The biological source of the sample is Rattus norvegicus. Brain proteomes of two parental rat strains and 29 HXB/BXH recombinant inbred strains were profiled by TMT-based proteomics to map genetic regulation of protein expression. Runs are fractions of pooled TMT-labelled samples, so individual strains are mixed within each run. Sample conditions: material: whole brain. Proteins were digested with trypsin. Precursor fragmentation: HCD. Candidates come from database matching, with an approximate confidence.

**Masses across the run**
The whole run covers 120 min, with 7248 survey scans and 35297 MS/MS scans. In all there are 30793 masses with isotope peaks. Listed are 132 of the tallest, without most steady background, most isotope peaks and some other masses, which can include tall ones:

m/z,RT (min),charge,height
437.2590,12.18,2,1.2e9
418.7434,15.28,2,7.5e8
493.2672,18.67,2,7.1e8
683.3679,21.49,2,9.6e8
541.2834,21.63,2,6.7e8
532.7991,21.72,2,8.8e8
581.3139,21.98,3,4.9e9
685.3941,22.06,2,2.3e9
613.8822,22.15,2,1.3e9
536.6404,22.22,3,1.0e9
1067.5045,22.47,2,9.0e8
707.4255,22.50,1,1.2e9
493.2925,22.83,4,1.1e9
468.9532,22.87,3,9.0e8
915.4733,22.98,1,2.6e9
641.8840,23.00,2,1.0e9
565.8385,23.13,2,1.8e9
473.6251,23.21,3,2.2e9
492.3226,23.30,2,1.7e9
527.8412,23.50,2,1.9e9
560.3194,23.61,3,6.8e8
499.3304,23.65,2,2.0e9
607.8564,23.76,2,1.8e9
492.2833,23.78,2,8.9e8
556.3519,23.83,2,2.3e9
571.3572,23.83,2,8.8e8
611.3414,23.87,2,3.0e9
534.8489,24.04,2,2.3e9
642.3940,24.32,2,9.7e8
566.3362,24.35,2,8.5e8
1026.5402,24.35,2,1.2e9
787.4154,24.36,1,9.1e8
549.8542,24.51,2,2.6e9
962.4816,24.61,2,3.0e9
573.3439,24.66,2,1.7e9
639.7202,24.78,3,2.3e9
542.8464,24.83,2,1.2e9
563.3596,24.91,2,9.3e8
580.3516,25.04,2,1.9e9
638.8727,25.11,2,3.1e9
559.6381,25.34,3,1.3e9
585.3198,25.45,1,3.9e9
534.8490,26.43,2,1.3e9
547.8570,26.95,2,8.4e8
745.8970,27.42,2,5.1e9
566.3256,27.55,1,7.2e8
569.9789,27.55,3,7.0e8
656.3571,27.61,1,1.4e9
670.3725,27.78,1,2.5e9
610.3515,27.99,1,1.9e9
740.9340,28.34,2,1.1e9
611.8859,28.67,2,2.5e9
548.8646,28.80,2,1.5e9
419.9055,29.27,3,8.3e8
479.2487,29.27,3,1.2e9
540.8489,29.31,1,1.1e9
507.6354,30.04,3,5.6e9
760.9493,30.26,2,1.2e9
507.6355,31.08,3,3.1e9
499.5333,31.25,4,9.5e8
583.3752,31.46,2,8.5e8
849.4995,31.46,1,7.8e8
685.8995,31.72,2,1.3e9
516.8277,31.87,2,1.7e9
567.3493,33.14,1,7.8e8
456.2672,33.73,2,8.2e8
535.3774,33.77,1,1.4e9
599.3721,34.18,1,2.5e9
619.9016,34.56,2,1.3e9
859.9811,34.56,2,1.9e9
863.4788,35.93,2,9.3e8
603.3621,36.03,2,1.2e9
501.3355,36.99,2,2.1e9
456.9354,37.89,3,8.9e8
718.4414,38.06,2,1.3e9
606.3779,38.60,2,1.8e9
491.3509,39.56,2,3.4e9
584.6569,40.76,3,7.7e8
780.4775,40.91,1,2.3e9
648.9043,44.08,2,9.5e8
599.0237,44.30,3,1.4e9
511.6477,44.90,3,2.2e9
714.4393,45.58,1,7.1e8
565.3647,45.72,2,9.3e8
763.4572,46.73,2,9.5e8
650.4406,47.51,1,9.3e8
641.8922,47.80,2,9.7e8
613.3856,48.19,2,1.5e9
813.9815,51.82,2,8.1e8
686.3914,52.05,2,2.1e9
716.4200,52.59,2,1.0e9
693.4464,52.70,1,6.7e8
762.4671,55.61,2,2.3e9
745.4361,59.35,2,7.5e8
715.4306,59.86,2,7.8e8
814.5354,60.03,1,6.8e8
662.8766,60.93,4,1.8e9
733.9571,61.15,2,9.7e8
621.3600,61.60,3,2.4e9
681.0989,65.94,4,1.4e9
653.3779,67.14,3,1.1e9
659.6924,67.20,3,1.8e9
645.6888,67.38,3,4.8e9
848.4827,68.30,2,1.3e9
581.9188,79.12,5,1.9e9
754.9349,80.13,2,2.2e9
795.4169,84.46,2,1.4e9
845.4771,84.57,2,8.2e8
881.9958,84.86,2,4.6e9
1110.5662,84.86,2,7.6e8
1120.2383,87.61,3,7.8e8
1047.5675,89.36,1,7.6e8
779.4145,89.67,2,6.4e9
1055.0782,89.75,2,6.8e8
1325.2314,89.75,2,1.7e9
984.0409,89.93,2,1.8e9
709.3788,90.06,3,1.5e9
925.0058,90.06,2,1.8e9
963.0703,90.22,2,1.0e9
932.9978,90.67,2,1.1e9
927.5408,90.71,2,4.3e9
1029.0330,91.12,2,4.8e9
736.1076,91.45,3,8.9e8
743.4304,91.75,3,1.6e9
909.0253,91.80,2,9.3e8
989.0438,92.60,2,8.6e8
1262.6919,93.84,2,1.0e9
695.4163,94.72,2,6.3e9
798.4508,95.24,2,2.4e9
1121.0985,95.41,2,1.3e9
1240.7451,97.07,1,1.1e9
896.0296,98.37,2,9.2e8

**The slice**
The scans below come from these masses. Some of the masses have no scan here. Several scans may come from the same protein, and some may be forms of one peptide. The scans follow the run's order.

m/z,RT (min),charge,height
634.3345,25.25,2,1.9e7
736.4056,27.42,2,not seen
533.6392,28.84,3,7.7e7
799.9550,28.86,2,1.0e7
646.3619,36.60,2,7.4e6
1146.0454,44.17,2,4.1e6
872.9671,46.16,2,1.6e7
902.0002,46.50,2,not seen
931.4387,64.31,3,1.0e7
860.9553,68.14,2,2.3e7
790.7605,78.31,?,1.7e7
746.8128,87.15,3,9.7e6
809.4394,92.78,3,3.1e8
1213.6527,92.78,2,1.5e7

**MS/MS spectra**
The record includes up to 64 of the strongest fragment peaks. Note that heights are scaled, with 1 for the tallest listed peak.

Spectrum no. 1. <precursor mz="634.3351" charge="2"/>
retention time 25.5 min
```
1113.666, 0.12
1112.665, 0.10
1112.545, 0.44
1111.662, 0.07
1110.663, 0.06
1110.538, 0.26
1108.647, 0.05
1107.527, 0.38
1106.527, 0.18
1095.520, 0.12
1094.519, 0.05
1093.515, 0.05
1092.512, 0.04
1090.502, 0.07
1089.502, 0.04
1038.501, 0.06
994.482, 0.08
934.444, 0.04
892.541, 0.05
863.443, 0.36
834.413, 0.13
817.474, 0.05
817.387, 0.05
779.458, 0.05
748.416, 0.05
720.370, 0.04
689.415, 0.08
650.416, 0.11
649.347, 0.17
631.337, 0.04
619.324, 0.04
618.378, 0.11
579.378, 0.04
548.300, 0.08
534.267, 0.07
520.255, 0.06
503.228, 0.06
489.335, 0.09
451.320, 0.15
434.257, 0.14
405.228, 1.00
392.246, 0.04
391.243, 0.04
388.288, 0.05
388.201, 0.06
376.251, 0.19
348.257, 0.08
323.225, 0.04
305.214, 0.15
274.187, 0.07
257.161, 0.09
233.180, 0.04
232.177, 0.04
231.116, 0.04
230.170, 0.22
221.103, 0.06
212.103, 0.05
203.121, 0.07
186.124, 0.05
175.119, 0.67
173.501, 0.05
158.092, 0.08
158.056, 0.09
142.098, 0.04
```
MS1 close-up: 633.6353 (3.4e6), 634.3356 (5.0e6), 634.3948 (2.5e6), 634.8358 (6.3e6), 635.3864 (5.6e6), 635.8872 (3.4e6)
Possible peptides:
#1 [TMTpro]-ENTVDMVR (confidence 99%)
Annotation:
```
1113.666, 0.12 <unassigned>
1112.665, 0.10 <unassigned>
1112.545, 0.44 <unassigned>
1111.662, 0.07 <unassigned>
1110.663, 0.06 <unassigned>
1110.538, 0.26 <unassigned>
1108.647, 0.05 <unassigned>
1107.527, 0.38 <unassigned>
1106.527, 0.18 <unassigned>
1095.520, 0.12 <unassigned>
1094.519, 0.05 <unassigned>
1093.515, 0.05 <unassigned>
1092.512, 0.04 <unassigned>
1090.502, 0.07 <unassigned>
1089.502, 0.04 <unassigned>
1038.501, 0.06 <unassigned>
994.482, 0.08 <b6>
934.444, 0.04 <unassigned>
892.541, 0.05 <unassigned>
863.443, 0.36 <b5>
834.413, 0.13 <y7>
817.474, 0.05 <unassigned>
817.387, 0.05 <y7-NH3>
779.458, 0.05 <unassigned>
748.416, 0.05 <b4>
720.370, 0.04 <y6>
689.415, 0.08 <unassigned>
650.416, 0.11 <unassigned>
649.347, 0.17 <b3>
631.337, 0.04 <b3-H2O>
619.324, 0.04 <y5>
618.378, 0.11 <unassigned>
579.378, 0.04 <unassigned>
548.300, 0.08 <b2>
534.267, 0.07 <unassigned>
520.255, 0.06 <y4>
503.228, 0.06 <y4-NH3>
489.335, 0.09 <unassigned>
451.320, 0.15 <unassigned>
434.257, 0.14 <b1>
405.228, 1.00 <y3>
392.246, 0.04 <unassigned>
391.243, 0.04 <unassigned>
388.288, 0.05 <unassigned>
388.201, 0.06 <y3-NH3>
376.251, 0.19 <unassigned>
348.257, 0.08 <unassigned>
323.225, 0.04 <unassigned>
305.214, 0.15 <whole tag>
274.187, 0.07 <y2>
257.161, 0.09 <y2-NH3>
233.180, 0.04 <unassigned>
232.177, 0.04 <unassigned>
231.116, 0.04 <int MV>
230.170, 0.22 <unassigned>
221.103, 0.06 <unassigned>
212.103, 0.05 <unassigned>
203.121, 0.07 <int MV-CO>
186.124, 0.05 <unassigned>
175.119, 0.67 <y1>
173.501, 0.05 <unassigned>
158.092, 0.08 <y1-NH3>
158.056, 0.09 <unassigned>
142.098, 0.04 <unassigned>
```

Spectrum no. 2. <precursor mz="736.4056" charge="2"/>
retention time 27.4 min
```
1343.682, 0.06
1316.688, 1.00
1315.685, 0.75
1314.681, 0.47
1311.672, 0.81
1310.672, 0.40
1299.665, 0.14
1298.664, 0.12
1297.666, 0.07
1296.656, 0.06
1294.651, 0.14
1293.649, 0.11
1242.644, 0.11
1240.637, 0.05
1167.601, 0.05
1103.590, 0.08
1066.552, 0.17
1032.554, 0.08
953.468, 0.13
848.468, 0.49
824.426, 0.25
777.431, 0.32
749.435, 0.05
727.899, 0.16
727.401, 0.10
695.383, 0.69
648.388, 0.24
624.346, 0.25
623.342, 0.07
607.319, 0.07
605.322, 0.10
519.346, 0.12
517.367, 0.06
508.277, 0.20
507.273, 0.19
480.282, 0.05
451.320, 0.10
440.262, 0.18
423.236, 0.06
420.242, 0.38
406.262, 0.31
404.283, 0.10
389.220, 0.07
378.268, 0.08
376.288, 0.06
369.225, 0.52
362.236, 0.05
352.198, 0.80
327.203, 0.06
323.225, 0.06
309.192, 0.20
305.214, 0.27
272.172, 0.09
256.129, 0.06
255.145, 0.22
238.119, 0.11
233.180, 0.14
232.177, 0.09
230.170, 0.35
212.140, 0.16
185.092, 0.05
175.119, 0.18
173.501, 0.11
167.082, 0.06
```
Possible peptides:
#1 [TMTpro]-TLEEAPSAPPR (confidence 99%)
Annotation:
```
1343.682, 0.06 <unassigned>
1316.688, 1.00 <unassigned>
1315.685, 0.75 <unassigned>
1314.681, 0.47 <unassigned>
1311.672, 0.81 <unassigned>
1310.672, 0.40 <unassigned>
1299.665, 0.14 <unassigned>
1298.664, 0.12 <unassigned>
1297.666, 0.07 <unassigned>
1296.656, 0.06 <unassigned>
1294.651, 0.14 <unassigned>
1293.649, 0.11 <unassigned>
1242.644, 0.11 <unassigned>
1240.637, 0.05 <unassigned>
1167.601, 0.05 <unassigned>
1103.590, 0.08 <b8>
1066.552, 0.17 <y10>
1032.554, 0.08 <b7>
953.468, 0.13 <y9>
848.468, 0.49 <b5>
824.426, 0.25 <y8>
777.431, 0.32 <b4>
749.435, 0.05 <a4>
727.899, 0.16 <parent-NH3²⁺>
727.401, 0.10 <parent-H2O²⁺>
695.383, 0.69 <y7>
648.388, 0.24 <b3>
624.346, 0.25 <y6>
623.342, 0.07 <unassigned>
607.319, 0.07 <y6-NH3>
605.322, 0.10 <unassigned>
519.346, 0.12 <b2>
517.367, 0.06 <unassigned>
508.277, 0.20 <unassigned>
507.273, 0.19 <unassigned>
480.282, 0.05 <unassigned>
451.320, 0.10 <unassigned>
440.262, 0.18 <y4>
423.236, 0.06 <y4-NH3>
420.242, 0.38 <unassigned>
406.262, 0.31 <b1>
404.283, 0.10 <unassigned>
389.220, 0.07 <unassigned>
378.268, 0.08 <a1>
376.288, 0.06 <unassigned>
369.225, 0.52 <y3>
362.236, 0.05 <unassigned>
352.198, 0.80 <y3-NH3>
327.203, 0.06 <unassigned>
323.225, 0.06 <unassigned>
309.192, 0.20 <unassigned>
305.214, 0.27 <whole tag>
272.172, 0.09 <y2>
256.129, 0.06 <int APS>
255.145, 0.22 <y2-NH3>
238.119, 0.11 <int APS-H2O>
233.180, 0.14 <unassigned>
232.177, 0.09 <unassigned>
230.170, 0.35 <unassigned>
212.140, 0.16 <unassigned>
185.092, 0.05 <int PS>
175.119, 0.18 <y1>
173.501, 0.11 <unassigned>
167.082, 0.06 <int PS-H2O>
```

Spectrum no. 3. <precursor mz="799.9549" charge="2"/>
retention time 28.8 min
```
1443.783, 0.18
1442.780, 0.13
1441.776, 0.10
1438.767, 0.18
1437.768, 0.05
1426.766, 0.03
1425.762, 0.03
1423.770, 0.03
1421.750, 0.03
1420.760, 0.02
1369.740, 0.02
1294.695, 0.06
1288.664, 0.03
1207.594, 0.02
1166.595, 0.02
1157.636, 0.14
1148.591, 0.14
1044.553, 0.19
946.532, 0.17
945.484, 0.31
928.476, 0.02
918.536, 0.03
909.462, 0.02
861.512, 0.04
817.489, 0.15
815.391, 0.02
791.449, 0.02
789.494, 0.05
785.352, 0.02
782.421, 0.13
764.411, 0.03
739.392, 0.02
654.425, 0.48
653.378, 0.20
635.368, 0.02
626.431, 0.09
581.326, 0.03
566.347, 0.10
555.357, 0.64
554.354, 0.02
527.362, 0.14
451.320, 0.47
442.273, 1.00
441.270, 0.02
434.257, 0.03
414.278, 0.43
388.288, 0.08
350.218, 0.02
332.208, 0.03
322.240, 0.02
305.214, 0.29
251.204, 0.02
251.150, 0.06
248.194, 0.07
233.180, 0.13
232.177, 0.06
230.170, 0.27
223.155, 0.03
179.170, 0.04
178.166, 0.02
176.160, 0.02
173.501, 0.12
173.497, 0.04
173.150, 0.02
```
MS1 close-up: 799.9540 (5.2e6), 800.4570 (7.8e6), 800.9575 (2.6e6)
Possible peptides:
#1 [TMTpro]-HLVYESDK[TMTpro] (confidence 99%)
Annotation:
```
1443.783, 0.18 <unassigned>
1442.780, 0.13 <unassigned>
1441.776, 0.10 <unassigned>
1438.767, 0.18 <unassigned>
1437.768, 0.05 <unassigned>
1426.766, 0.03 <unassigned>
1425.762, 0.03 <unassigned>
1423.770, 0.03 <unassigned>
1421.750, 0.03 <unassigned>
1420.760, 0.02 <unassigned>
1369.740, 0.02 <unassigned>
1294.695, 0.06 <unassigned>
1288.664, 0.03 <unassigned>
1207.594, 0.02 <unassigned>
1166.595, 0.02 <unassigned>
1157.636, 0.14 <y7>
1148.591, 0.14 <b7>
1044.553, 0.19 <y6>
946.532, 0.17 <b5>
945.484, 0.31 <y5>
928.476, 0.02 <unassigned>
918.536, 0.03 <a5>
909.462, 0.02 <unassigned>
861.512, 0.04 <unassigned>
817.489, 0.15 <b4>
815.391, 0.02 <unassigned>
791.449, 0.02 <parent-NH3²⁺>
789.494, 0.05 <a4>
785.352, 0.02 <unassigned>
782.421, 0.13 <y4>
764.411, 0.03 <y4-H2O>
739.392, 0.02 <unassigned>
654.425, 0.48 <b3>
653.378, 0.20 <y3>
635.368, 0.02 <y3-H2O>
626.431, 0.09 <a3>
581.326, 0.03 <unassigned>
566.347, 0.10 <y2>
555.357, 0.64 <b2>
554.354, 0.02 <unassigned>
527.362, 0.14 <a2>
451.320, 0.47 <y1>
442.273, 1.00 <b1>
441.270, 0.02 <unassigned>
434.257, 0.03 <unassigned>
414.278, 0.43 <a1>
388.288, 0.08 <unassigned>
350.218, 0.02 <unassigned>
332.208, 0.03 <unassigned>
322.240, 0.02 <unassigned>
305.214, 0.29 <whole tag>
251.204, 0.02 <unassigned>
251.150, 0.06 <unassigned>
248.194, 0.07 <unassigned>
233.180, 0.13 <unassigned>
232.177, 0.06 <unassigned>
230.170, 0.27 <unassigned>
223.155, 0.03 <unassigned>
179.170, 0.04 <unassigned>
178.166, 0.02 <unassigned>
176.160, 0.02 <unassigned>
173.501, 0.12 <unassigned>
173.497, 0.04 <unassigned>
173.150, 0.02 <unassigned>
```

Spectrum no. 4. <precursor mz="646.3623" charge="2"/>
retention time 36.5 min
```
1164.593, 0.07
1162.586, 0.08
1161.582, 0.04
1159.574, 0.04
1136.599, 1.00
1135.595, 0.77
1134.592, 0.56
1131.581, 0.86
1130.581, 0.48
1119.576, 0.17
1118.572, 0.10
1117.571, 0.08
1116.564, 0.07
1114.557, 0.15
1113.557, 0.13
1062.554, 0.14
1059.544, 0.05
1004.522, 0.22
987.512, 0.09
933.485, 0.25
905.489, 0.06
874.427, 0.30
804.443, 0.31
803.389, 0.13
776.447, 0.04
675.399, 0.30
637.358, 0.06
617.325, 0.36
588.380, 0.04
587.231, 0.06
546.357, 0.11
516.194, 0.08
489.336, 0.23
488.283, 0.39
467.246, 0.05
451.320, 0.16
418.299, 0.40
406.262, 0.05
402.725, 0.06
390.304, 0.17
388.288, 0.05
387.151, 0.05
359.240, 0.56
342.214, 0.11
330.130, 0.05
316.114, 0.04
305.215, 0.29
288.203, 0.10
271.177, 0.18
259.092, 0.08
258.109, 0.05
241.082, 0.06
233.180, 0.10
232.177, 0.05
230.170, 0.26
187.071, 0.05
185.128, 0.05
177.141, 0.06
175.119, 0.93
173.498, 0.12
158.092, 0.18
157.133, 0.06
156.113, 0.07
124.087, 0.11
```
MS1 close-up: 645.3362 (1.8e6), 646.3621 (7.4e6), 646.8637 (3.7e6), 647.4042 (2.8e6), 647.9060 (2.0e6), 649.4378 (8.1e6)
Possible peptides:
#1 [TMTpro]-LAGEEEALR (confidence 99%)
Annotation:
```
1164.593, 0.07 <unassigned>
1162.586, 0.08 <unassigned>
1161.582, 0.04 <unassigned>
1159.574, 0.04 <unassigned>
1136.599, 1.00 <unassigned>
1135.595, 0.77 <unassigned>
1134.592, 0.56 <unassigned>
1131.581, 0.86 <unassigned>
1130.581, 0.48 <unassigned>
1119.576, 0.17 <unassigned>
1118.572, 0.10 <unassigned>
1117.571, 0.08 <unassigned>
1116.564, 0.07 <unassigned>
1114.557, 0.15 <unassigned>
1113.557, 0.13 <unassigned>
1062.554, 0.14 <unassigned>
1059.544, 0.05 <unassigned>
1004.522, 0.22 <b7>
987.512, 0.09 <unassigned>
933.485, 0.25 <b6>
905.489, 0.06 <a6>
874.427, 0.30 <y8>
804.443, 0.31 <b5>
803.389, 0.13 <y7>
776.447, 0.04 <a5>
675.399, 0.30 <b4>
637.358, 0.06 <parent-H2O²⁺>
617.325, 0.36 <y5>
588.380, 0.04 <unassigned>
587.231, 0.06 <unassigned>
546.357, 0.11 <b3>
516.194, 0.08 <unassigned>
489.336, 0.23 <b2>
488.283, 0.39 <y4>
467.246, 0.05 <unassigned>
451.320, 0.16 <unassigned>
418.299, 0.40 <b1>
406.262, 0.05 <unassigned>
402.725, 0.06 <unassigned>
390.304, 0.17 <a1>
388.288, 0.05 <unassigned>
387.151, 0.05 <int AGEE>
359.240, 0.56 <y3>
342.214, 0.11 <y3-NH3>
330.130, 0.05 <int EEA>
316.114, 0.04 <int GEE>
305.215, 0.29 <whole tag>
288.203, 0.10 <y2>
271.177, 0.18 <y2-NH3>
259.092, 0.08 <int EE>
258.109, 0.05 <int AGE>
241.082, 0.06 <int EE-H2O>
233.180, 0.10 <unassigned>
232.177, 0.05 <unassigned>
230.170, 0.26 <unassigned>
187.071, 0.05 <int GE>
185.128, 0.05 <int AL>
177.141, 0.06 <unassigned>
175.119, 0.93 <y1>
173.498, 0.12 <unassigned>
158.092, 0.18 <y1-NH3>
157.133, 0.06 <int AL-CO>
156.113, 0.07 <unassigned>
124.087, 0.11 <unassigned>
```

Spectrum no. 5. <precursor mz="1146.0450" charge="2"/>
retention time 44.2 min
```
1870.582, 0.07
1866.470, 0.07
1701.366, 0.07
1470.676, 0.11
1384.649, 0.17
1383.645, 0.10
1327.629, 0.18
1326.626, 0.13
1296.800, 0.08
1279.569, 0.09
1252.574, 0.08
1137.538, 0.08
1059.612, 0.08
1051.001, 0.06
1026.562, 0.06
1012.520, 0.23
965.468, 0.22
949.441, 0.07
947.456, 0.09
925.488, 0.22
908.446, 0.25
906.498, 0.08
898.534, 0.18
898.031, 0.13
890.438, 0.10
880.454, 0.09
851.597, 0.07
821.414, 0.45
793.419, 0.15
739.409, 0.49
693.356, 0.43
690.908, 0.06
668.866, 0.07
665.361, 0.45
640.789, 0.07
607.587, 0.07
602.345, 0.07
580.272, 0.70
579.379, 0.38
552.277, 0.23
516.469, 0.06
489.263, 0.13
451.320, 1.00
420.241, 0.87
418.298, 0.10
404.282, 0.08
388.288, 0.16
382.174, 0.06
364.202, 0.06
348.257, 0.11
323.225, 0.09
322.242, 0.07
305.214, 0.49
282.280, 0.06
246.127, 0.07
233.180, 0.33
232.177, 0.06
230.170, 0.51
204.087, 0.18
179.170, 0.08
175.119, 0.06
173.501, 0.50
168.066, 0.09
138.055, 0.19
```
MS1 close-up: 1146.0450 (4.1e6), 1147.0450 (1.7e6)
Possible peptides:
#1 [TMTpro]-DC[Carbamidomethyl]IQSGPGC[Carbamidomethyl]SWC[Carbamidomethyl]QK[TMTpro] (confidence 99%)
Annotation:
```
1870.582, 0.07 <unassigned>
1866.470, 0.07 <unassigned>
1701.366, 0.07 <unassigned>
1470.676, 0.11 <y10>
1384.649, 0.17 <y9 M+1>
1383.645, 0.10 <y9>
1327.629, 0.18 <y8 M+1>
1326.626, 0.13 <y8>
1296.800, 0.08 <unassigned>
1279.569, 0.09 <b9>
1252.574, 0.08 <unassigned>
1137.538, 0.08 <parent-NH3²⁺>
1059.612, 0.08 <unassigned>
1051.001, 0.06 <unassigned>
1026.562, 0.06 <unassigned>
1012.520, 0.23 <y5>
965.468, 0.22 <b6>
949.441, 0.07 <unassigned>
947.456, 0.09 <b6-H2O>
925.488, 0.22 <y4>
908.446, 0.25 <b5>
906.498, 0.08 <unassigned>
898.534, 0.18 <unassigned>
898.031, 0.13 <unassigned>
890.438, 0.10 <b5-H2O>
880.454, 0.09 <a5>
851.597, 0.07 <unassigned>
821.414, 0.45 <b4>
793.419, 0.15 <a4>
739.409, 0.49 <y3>
693.356, 0.43 <b3>
690.908, 0.06 <unassigned>
668.866, 0.07 <unassigned>
665.361, 0.45 <a3>
640.789, 0.07 <unassigned>
607.587, 0.07 <unassigned>
602.345, 0.07 <unassigned>
580.272, 0.70 <b2>
579.379, 0.38 <y2>
552.277, 0.23 <a2>
516.469, 0.06 <unassigned>
489.263, 0.13 <unassigned>
451.320, 1.00 <y1>
420.241, 0.87 <b1>
418.298, 0.10 <unassigned>
404.282, 0.08 <unassigned>
388.288, 0.16 <unassigned>
382.174, 0.06 <unassigned>
364.202, 0.06 <unassigned>
348.257, 0.11 <unassigned>
323.225, 0.09 <unassigned>
322.242, 0.07 <unassigned>
305.214, 0.49 <whole tag>
282.280, 0.06 <unassigned>
246.127, 0.07 <unassigned>
233.180, 0.33 <unassigned>
232.177, 0.06 <unassigned>
230.170, 0.51 <unassigned>
204.087, 0.18 <unassigned>
179.170, 0.08 <unassigned>
175.119, 0.06 <unassigned>
173.501, 0.50 <unassigned>
168.066, 0.09 <unassigned>
138.055, 0.19 <unassigned>
```

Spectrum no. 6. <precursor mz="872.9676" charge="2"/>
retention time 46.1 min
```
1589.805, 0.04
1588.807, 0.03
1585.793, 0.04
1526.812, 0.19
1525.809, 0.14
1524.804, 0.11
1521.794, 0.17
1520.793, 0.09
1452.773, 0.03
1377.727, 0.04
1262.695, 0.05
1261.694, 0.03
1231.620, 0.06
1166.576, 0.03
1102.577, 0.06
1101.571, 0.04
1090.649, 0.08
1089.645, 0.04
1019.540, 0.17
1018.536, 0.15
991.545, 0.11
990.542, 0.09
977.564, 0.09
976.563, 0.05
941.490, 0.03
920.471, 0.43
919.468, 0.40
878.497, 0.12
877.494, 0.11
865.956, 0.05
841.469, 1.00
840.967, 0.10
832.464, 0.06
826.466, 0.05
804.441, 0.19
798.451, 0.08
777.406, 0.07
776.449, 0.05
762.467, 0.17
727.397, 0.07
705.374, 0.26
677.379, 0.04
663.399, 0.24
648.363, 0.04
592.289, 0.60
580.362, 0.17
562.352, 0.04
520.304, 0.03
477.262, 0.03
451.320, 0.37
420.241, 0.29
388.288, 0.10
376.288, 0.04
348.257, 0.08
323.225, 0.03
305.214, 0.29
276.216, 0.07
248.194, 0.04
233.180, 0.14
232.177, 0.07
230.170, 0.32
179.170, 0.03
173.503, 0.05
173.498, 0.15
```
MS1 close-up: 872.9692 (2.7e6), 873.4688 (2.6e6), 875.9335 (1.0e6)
Possible peptides:
#1 [TMTpro]-DGDIVDVM[Oxidation]EK[TMTpro] (confidence 99%)
Annotation:
```
1589.805, 0.04 <unassigned>
1588.807, 0.03 <unassigned>
1585.793, 0.04 <unassigned>
1526.812, 0.19 <unassigned>
1525.809, 0.14 <unassigned>
1524.804, 0.11 <unassigned>
1521.794, 0.17 <unassigned>
1520.793, 0.09 <unassigned>
1452.773, 0.03 <unassigned>
1377.727, 0.04 <unassigned>
1262.695, 0.05 <y9-CH4SO M+1>
1261.694, 0.03 <y9-CH4SO>
1231.620, 0.06 <unassigned>
1166.576, 0.03 <unassigned>
1102.577, 0.06 <unassigned>
1101.571, 0.04 <b8-CH4SO>
1090.649, 0.08 <unassigned>
1089.645, 0.04 <y7-CH4SO>
1019.540, 0.17 <b7 M+1>
1018.536, 0.15 <b7>
991.545, 0.11 <a7 M+1>
990.542, 0.09 <a7>
977.564, 0.09 <unassigned>
976.563, 0.05 <y6-CH4SO>
941.490, 0.03 <y5>
920.471, 0.43 <b6 M+1>
919.468, 0.40 <b6>
878.497, 0.12 <y5-CH4SO M+1>
877.494, 0.11 <y5-CH4SO>
865.956, 0.05 <unassigned>
841.469, 1.00 <unassigned>
840.967, 0.10 <parent-CH4SO²⁺>
832.464, 0.06 <unassigned>
826.466, 0.05 <y4>
804.441, 0.19 <b5>
798.451, 0.08 <unassigned>
777.406, 0.07 <unassigned>
776.449, 0.05 <a5>
762.467, 0.17 <y4-CH4SO>
727.397, 0.07 <y3>
705.374, 0.26 <b4>
677.379, 0.04 <a4>
663.399, 0.24 <y3-CH4SO>
648.363, 0.04 <unassigned>
592.289, 0.60 <b3>
580.362, 0.17 <y2>
562.352, 0.04 <y2-H2O>
520.304, 0.03 <unassigned>
477.262, 0.03 <b2>
451.320, 0.37 <y1>
420.241, 0.29 <b1>
388.288, 0.10 <unassigned>
376.288, 0.04 <unassigned>
348.257, 0.08 <unassigned>
323.225, 0.03 <unassigned>
305.214, 0.29 <whole tag>
276.216, 0.07 <unassigned>
248.194, 0.04 <unassigned>
233.180, 0.14 <unassigned>
232.177, 0.07 <unassigned>
230.170, 0.32 <unassigned>
179.170, 0.03 <unassigned>
173.503, 0.05 <unassigned>
173.498, 0.15 <unassigned>
```

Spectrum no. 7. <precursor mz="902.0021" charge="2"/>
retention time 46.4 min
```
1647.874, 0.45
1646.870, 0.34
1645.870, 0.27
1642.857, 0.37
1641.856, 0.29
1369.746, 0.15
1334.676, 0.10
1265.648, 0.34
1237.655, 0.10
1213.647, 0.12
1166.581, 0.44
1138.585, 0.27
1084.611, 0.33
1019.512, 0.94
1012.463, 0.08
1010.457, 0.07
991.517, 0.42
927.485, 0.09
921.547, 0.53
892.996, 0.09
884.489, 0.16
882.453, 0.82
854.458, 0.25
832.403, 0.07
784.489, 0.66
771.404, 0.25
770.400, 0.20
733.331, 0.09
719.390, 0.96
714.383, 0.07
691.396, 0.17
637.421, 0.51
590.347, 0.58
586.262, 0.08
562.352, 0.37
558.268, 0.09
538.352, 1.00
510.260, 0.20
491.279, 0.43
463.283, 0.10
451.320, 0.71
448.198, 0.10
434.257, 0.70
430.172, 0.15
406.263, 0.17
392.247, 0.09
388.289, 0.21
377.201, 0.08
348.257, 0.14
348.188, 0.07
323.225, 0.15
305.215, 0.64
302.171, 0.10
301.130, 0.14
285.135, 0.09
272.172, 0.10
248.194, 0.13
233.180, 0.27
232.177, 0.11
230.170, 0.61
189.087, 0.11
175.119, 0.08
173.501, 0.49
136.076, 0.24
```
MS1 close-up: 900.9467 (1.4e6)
Possible peptides:
#1 [TMTpro]-EGVEYHFVSK[TMTpro] (confidence 99%)
Annotation:
```
1647.874, 0.45 <unassigned>
1646.870, 0.34 <unassigned>
1645.870, 0.27 <unassigned>
1642.857, 0.37 <unassigned>
1641.856, 0.29 <unassigned>
1369.746, 0.15 <y9>
1334.676, 0.10 <b9-H2O>
1265.648, 0.34 <b8>
1237.655, 0.10 <a8>
1213.647, 0.12 <y7>
1166.581, 0.44 <b7>
1138.585, 0.27 <a7>
1084.611, 0.33 <y6>
1019.512, 0.94 <b6>
1012.463, 0.08 <unassigned>
1010.457, 0.07 <unassigned>
991.517, 0.42 <a6>
927.485, 0.09 <unassigned>
921.547, 0.53 <y5>
892.996, 0.09 <parent-H2O²⁺>
884.489, 0.16 <unassigned>
882.453, 0.82 <b5>
854.458, 0.25 <a5>
832.403, 0.07 <unassigned>
784.489, 0.66 <y4>
771.404, 0.25 <unassigned>
770.400, 0.20 <unassigned>
733.331, 0.09 <unassigned>
719.390, 0.96 <b4>
714.383, 0.07 <unassigned>
691.396, 0.17 <a4>
637.421, 0.51 <y3>
590.347, 0.58 <b3>
586.262, 0.08 <unassigned>
562.352, 0.37 <a3>
558.268, 0.09 <unassigned>
538.352, 1.00 <y2>
510.260, 0.20 <b6²⁺>
491.279, 0.43 <b2>
463.283, 0.10 <a2>
451.320, 0.71 <y1>
448.198, 0.10 <int YHF>
434.257, 0.70 <b1>
430.172, 0.15 <int EYH>
406.263, 0.17 <a1>
392.247, 0.09 <unassigned>
388.289, 0.21 <unassigned>
377.201, 0.08 <unassigned>
348.257, 0.14 <unassigned>
348.188, 0.07 <unassigned>
323.225, 0.15 <unassigned>
305.215, 0.64 <whole tag>
302.171, 0.10 <unassigned>
301.130, 0.14 <int YH>
285.135, 0.09 <int HF>
272.172, 0.10 <unassigned>
248.194, 0.13 <unassigned>
233.180, 0.27 <unassigned>
232.177, 0.11 <unassigned>
230.170, 0.61 <unassigned>
189.087, 0.11 <unassigned>
175.119, 0.08 <unassigned>
173.501, 0.49 <unassigned>
136.076, 0.24 <Y immonium>
```

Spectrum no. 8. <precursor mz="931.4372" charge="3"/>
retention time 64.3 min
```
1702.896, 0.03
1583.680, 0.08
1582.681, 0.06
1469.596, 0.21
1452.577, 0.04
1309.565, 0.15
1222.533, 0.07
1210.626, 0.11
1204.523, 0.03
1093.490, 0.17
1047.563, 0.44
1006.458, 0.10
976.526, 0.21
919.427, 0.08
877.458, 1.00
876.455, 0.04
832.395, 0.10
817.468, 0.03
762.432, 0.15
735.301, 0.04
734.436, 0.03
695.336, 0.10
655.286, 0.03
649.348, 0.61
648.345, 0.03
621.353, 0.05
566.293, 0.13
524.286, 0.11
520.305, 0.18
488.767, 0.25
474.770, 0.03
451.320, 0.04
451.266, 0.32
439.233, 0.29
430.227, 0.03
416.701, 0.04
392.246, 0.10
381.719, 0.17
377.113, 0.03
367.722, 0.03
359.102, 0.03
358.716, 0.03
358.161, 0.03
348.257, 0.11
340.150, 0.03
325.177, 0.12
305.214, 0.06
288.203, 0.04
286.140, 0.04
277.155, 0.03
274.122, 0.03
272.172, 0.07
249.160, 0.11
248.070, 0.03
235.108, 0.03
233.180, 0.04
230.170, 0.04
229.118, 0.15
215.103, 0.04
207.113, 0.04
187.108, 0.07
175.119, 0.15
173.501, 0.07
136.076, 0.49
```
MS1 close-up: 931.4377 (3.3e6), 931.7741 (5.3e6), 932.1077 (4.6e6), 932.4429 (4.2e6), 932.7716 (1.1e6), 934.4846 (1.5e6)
Possible peptides:
#1 [TMTpro]-SQEIDVAYIC[Carbamidomethyl]SESSSHEDYIR (confidence 99%)
Annotation:
```
1702.896, 0.03 <unassigned>
1583.680, 0.08 <y13 M+1>
1582.681, 0.06 <y13>
1469.596, 0.21 <y12>
1452.577, 0.04 <y12-NH3>
1309.565, 0.15 <y11>
1222.533, 0.07 <y10>
1210.626, 0.11 <b8>
1204.523, 0.03 <y10-H2O>
1093.490, 0.17 <y9>
1047.563, 0.44 <b7>
1006.458, 0.10 <y8>
976.526, 0.21 <b6>
919.427, 0.08 <y7>
877.458, 1.00 <b5>
876.455, 0.04 <unassigned>
832.395, 0.10 <y6>
817.468, 0.03 <unassigned>
762.432, 0.15 <b4>
735.301, 0.04 <y12²⁺>
734.436, 0.03 <a4>
695.336, 0.10 <y5>
655.286, 0.03 <y11²⁺>
649.348, 0.61 <b3>
648.345, 0.03 <unassigned>
621.353, 0.05 <a3>
566.293, 0.13 <y4>
524.286, 0.11 <unassigned>
520.305, 0.18 <b2>
488.767, 0.25 <unassigned>
474.770, 0.03 <unassigned>
451.320, 0.04 <unassigned>
451.266, 0.32 <y3>
439.233, 0.29 <unassigned>
430.227, 0.03 <unassigned>
416.701, 0.04 <y6²⁺>
392.246, 0.10 <b1>
381.719, 0.17 <unassigned>
377.113, 0.03 <int C[Carbamidomethyl]SE>
367.722, 0.03 <unassigned>
359.102, 0.03 <int C[Carbamidomethyl]SE-H2O>
358.716, 0.03 <unassigned>
358.161, 0.03 <int EID>
348.257, 0.11 <unassigned>
340.150, 0.03 <int EID-H2O>
325.177, 0.12 <unassigned>
305.214, 0.06 <whole tag>
288.203, 0.04 <y2>
286.140, 0.04 <int DVA>
277.155, 0.03 <int YI>
274.122, 0.03 <int IC[Carbamidomethyl]>
272.172, 0.07 <unassigned>
249.160, 0.11 <int YI-CO>
248.070, 0.03 <int C[Carbamidomethyl]S>
235.108, 0.03 <int AY>
233.180, 0.04 <unassigned>
230.170, 0.04 <unassigned>
229.118, 0.15 <int ID>
215.103, 0.04 <int DV>
207.113, 0.04 <int AY-CO>
187.108, 0.07 <int DV-CO>
175.119, 0.15 <y1>
173.501, 0.07 <unassigned>
136.076, 0.49 <Y immonium>
```

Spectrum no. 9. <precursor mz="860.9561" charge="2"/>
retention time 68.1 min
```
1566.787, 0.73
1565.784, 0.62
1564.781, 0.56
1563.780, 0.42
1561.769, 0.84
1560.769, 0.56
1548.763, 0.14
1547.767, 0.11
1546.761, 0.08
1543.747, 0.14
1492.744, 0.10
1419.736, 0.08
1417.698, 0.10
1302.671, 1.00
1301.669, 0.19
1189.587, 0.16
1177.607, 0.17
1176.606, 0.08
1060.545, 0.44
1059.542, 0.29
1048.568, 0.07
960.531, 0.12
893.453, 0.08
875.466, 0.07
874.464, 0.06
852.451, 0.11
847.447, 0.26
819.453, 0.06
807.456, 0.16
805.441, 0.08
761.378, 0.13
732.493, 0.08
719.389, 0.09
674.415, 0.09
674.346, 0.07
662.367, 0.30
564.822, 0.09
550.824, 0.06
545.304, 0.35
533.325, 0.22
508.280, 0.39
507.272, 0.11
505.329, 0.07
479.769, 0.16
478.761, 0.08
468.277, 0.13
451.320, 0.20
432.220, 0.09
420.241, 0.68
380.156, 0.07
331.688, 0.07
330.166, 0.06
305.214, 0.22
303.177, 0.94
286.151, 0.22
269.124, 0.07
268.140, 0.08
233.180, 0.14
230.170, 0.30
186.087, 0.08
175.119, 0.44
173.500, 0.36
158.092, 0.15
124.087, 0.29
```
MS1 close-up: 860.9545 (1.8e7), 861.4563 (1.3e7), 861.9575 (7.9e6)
Possible peptides:
#1 [TMTpro]-DLEGQLSELEQR (confidence 99%)
Annotation:
```
1566.787, 0.73 <unassigned>
1565.784, 0.62 <unassigned>
1564.781, 0.56 <unassigned>
1563.780, 0.42 <unassigned>
1561.769, 0.84 <unassigned>
1560.769, 0.56 <unassigned>
1548.763, 0.14 <unassigned>
1547.767, 0.11 <unassigned>
1546.761, 0.08 <unassigned>
1543.747, 0.14 <unassigned>
1492.744, 0.10 <unassigned>
1419.736, 0.08 <unassigned>
1417.698, 0.10 <unassigned>
1302.671, 1.00 <unassigned>
1301.669, 0.19 <y11>
1189.587, 0.16 <unassigned>
1177.607, 0.17 <unassigned>
1176.606, 0.08 <b8>
1060.545, 0.44 <unassigned>
1059.542, 0.29 <y9>
1048.568, 0.07 <unassigned>
960.531, 0.12 <b6>
893.453, 0.08 <unassigned>
875.466, 0.07 <unassigned>
874.464, 0.06 <y7>
852.451, 0.11 <unassigned>
847.447, 0.26 <b5>
819.453, 0.06 <a5>
807.456, 0.16 <unassigned>
805.441, 0.08 <unassigned>
761.378, 0.13 <y6>
732.493, 0.08 <unassigned>
719.389, 0.09 <b4>
674.415, 0.09 <unassigned>
674.346, 0.07 <y5>
662.367, 0.30 <b3>
564.822, 0.09 <unassigned>
550.824, 0.06 <unassigned>
545.304, 0.35 <y4>
533.325, 0.22 <b2>
508.280, 0.39 <unassigned>
507.272, 0.11 <unassigned>
505.329, 0.07 <a2>
479.769, 0.16 <unassigned>
478.761, 0.08 <unassigned>
468.277, 0.13 <unassigned>
451.320, 0.20 <unassigned>
432.220, 0.09 <y3>
420.241, 0.68 <b1>
380.156, 0.07 <unassigned>
331.688, 0.07 <unassigned>
330.166, 0.06 <int LSE>
305.214, 0.22 <whole tag>
303.177, 0.94 <y2>
286.151, 0.22 <y2-NH3>
269.124, 0.07 <unassigned>
268.140, 0.08 <unassigned>
233.180, 0.14 <unassigned>
230.170, 0.30 <unassigned>
186.087, 0.08 <unassigned>
175.119, 0.44 <y1>
173.500, 0.36 <unassigned>
158.092, 0.15 <y1-NH3>
124.087, 0.29 <unassigned>
```

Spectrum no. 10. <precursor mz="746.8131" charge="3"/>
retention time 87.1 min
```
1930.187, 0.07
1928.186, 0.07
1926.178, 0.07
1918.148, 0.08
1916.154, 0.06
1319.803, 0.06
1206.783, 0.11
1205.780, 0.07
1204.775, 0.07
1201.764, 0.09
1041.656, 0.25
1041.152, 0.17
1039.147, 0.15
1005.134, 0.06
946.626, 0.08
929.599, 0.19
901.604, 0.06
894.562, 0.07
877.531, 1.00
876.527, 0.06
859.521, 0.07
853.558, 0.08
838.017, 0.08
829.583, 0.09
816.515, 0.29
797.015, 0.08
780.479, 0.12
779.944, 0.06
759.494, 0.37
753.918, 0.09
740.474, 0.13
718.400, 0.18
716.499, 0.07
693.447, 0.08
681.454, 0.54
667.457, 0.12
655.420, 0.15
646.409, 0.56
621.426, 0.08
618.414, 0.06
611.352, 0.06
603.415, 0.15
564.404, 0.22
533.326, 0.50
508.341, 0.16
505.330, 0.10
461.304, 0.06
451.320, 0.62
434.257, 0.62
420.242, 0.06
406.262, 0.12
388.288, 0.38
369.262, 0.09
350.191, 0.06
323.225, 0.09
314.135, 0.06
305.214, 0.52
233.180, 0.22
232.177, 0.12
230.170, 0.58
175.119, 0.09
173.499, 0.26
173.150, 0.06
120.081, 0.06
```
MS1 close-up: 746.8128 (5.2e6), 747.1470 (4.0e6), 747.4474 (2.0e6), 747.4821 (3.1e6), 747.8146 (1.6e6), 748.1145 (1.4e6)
Possible peptides:
#1 [TMTpro]-EVLLGLK[TMTpro]PSEIK[TMTpro] (confidence 99%)
Annotation:
```
1930.187, 0.07 <unassigned>
1928.186, 0.07 <unassigned>
1926.178, 0.07 <unassigned>
1918.148, 0.08 <unassigned>
1916.154, 0.06 <unassigned>
1319.803, 0.06 <unassigned>
1206.783, 0.11 <unassigned>
1205.780, 0.07 <unassigned>
1204.775, 0.07 <unassigned>
1201.764, 0.09 <unassigned>
1041.656, 0.25 <unassigned>
1041.152, 0.17 <unassigned>
1039.147, 0.15 <unassigned>
1005.134, 0.06 <unassigned>
946.626, 0.08 <unassigned>
929.599, 0.19 <b6>
901.604, 0.06 <a6>
894.562, 0.07 <b11²⁺>
877.531, 1.00 <y5>
876.527, 0.06 <unassigned>
859.521, 0.07 <y5-H2O>
853.558, 0.08 <y10²⁺>
838.017, 0.08 <b10²⁺>
829.583, 0.09 <unassigned>
816.515, 0.29 <b5>
797.015, 0.08 <y9²⁺>
780.479, 0.12 <y4>
779.944, 0.06 <unassigned>
759.494, 0.37 <b4>
753.918, 0.09 <unassigned>
740.474, 0.13 <y8²⁺>
718.400, 0.18 <unassigned>
716.499, 0.07 <int LGLK[TMTpro]>
693.447, 0.08 <y3>
681.454, 0.54 <b7²⁺>
667.457, 0.12 <unassigned>
655.420, 0.15 <y6²⁺>
646.409, 0.56 <b3>
621.426, 0.08 <unassigned>
618.414, 0.06 <a3>
611.352, 0.06 <unassigned>
603.415, 0.15 <int GLK[TMTpro]>
564.404, 0.22 <y2>
533.326, 0.50 <b2>
508.341, 0.16 <unassigned>
505.330, 0.10 <a2>
461.304, 0.06 <unassigned>
451.320, 0.62 <y1>
434.257, 0.62 <b1>
420.242, 0.06 <unassigned>
406.262, 0.12 <a1>
388.288, 0.38 <unassigned>
369.262, 0.09 <unassigned>
350.191, 0.06 <unassigned>
323.225, 0.09 <unassigned>
314.135, 0.06 <int PSE>
305.214, 0.52 <whole tag>
233.180, 0.22 <unassigned>
232.177, 0.12 <unassigned>
230.170, 0.58 <unassigned>
175.119, 0.09 <unassigned>
173.499, 0.26 <unassigned>
173.150, 0.06 <unassigned>
120.081, 0.06 <unassigned>
```

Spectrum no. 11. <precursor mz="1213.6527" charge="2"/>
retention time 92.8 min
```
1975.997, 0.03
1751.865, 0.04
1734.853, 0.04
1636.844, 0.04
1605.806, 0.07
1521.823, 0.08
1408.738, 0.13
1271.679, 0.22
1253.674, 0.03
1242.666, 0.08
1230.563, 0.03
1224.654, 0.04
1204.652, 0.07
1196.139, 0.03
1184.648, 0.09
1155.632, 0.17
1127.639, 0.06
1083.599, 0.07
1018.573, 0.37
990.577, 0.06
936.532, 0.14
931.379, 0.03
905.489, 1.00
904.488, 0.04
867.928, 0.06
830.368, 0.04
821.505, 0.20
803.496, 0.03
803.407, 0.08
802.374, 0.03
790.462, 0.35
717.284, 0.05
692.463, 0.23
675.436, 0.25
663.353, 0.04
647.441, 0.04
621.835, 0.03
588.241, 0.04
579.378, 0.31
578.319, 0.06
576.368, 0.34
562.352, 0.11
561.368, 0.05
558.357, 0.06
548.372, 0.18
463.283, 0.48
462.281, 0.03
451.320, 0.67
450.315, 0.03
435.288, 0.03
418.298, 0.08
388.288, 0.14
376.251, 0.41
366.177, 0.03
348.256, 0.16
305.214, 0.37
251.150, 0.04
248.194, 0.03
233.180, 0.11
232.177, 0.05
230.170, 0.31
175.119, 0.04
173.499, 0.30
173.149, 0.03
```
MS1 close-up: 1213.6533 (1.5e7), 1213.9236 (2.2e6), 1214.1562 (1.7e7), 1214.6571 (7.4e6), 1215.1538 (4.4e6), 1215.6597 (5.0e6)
Possible peptides:
#1 [TMTpro]-ASIVDDIHSTFDELQK[TMTpro] (confidence 99%)
Annotation:
```
1975.997, 0.03 <b15>
1751.865, 0.04 <y12>
1734.853, 0.04 <b13>
1636.844, 0.04 <y11>
1605.806, 0.07 <b12>
1521.823, 0.08 <y10>
1408.738, 0.13 <y9>
1271.679, 0.22 <y8>
1253.674, 0.03 <y8-H2O>
1242.666, 0.08 <b9>
1230.563, 0.03 <unassigned>
1224.654, 0.04 <b9-H2O>
1204.652, 0.07 <parent-H2O²⁺>
1196.139, 0.03 <unassigned>
1184.648, 0.09 <y7>
1155.632, 0.17 <b8>
1127.639, 0.06 <a8>
1083.599, 0.07 <y6>
1018.573, 0.37 <b7>
990.577, 0.06 <a7>
936.532, 0.14 <y5>
931.379, 0.03 <unassigned>
905.489, 1.00 <b6>
904.488, 0.04 <unassigned>
867.928, 0.06 <b13²⁺>
830.368, 0.04 <unassigned>
821.505, 0.20 <y4>
803.496, 0.03 <y4-H2O>
803.407, 0.08 <b12²⁺>
802.374, 0.03 <unassigned>
790.462, 0.35 <b5>
717.284, 0.05 <unassigned>
692.463, 0.23 <y3>
675.436, 0.25 <b4>
663.353, 0.04 <b10-H2O²⁺>
647.441, 0.04 <a4>
621.835, 0.03 <b9²⁺>
588.241, 0.04 <unassigned>
579.378, 0.31 <y2>
578.319, 0.06 <b8²⁺>
576.368, 0.34 <b3>
562.352, 0.11 <y2-NH3>
561.368, 0.05 <y2-H2O>
558.357, 0.06 <b3-H2O>
548.372, 0.18 <a3>
463.283, 0.48 <b2>
462.281, 0.03 <unassigned>
451.320, 0.67 <y1>
450.315, 0.03 <unassigned>
435.288, 0.03 <a2>
418.298, 0.08 <unassigned>
388.288, 0.14 <unassigned>
376.251, 0.41 <b1>
366.177, 0.03 <int DIH>
348.256, 0.16 <a1>
305.214, 0.37 <whole tag>
251.150, 0.04 <int IH>
248.194, 0.03 <unassigned>
233.180, 0.11 <unassigned>
232.177, 0.05 <unassigned>
230.170, 0.31 <unassigned>
175.119, 0.04 <unassigned>
173.499, 0.30 <unassigned>
173.149, 0.03 <unassigned>
```

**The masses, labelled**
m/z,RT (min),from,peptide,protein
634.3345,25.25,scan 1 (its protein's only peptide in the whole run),[TMTpro]-ENTVDMVR,Eif4g3 (rests on one peptide)
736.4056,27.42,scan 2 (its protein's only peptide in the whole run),[TMTpro]-TLEEAPSAPPR,Robo1 (rests on one peptide)
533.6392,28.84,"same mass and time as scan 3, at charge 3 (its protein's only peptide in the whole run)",[TMTpro]-HLVYESDK[TMTpro],Rcn1 (rests on one peptide)
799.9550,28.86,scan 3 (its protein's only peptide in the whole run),[TMTpro]-HLVYESDK[TMTpro],Rcn1 (rests on one peptide)
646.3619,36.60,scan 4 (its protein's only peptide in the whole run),[TMTpro]-LAGEEEALR,Rbck1 (rests on one peptide)
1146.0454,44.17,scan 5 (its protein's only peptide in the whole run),[TMTpro]-DC[Carbamidomethyl]IQSGPGC[Carbamidomethyl]SWC[Carbamidomethyl]QK[TMTpro],Itgb2 (rests on one peptide)
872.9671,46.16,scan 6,[TMTpro]-DGDIVDVM[Oxidation]EK[TMTpro],Sorbs1
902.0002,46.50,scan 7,[TMTpro]-EGVEYHFVSK[TMTpro],Mpp3
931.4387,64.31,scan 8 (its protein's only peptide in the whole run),[TMTpro]-SQEIDVAYIC[Carbamidomethyl]SESSSHEDYIR,Blvra (rests on one peptide)
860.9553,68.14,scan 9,[TMTpro]-DLEGQLSELEQR,Homer1
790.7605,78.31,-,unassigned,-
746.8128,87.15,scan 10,[TMTpro]-EVLLGLK[TMTpro]PSEIK[TMTpro],Arhgef12
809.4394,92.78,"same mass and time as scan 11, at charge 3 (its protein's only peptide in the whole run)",[TMTpro]-ASIVDDIHSTFDELQK[TMTpro],Trim2 (rests on one peptide)
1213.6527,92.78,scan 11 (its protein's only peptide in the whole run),[TMTpro]-ASIVDDIHSTFDELQK[TMTpro],Trim2 (rests on one peptide)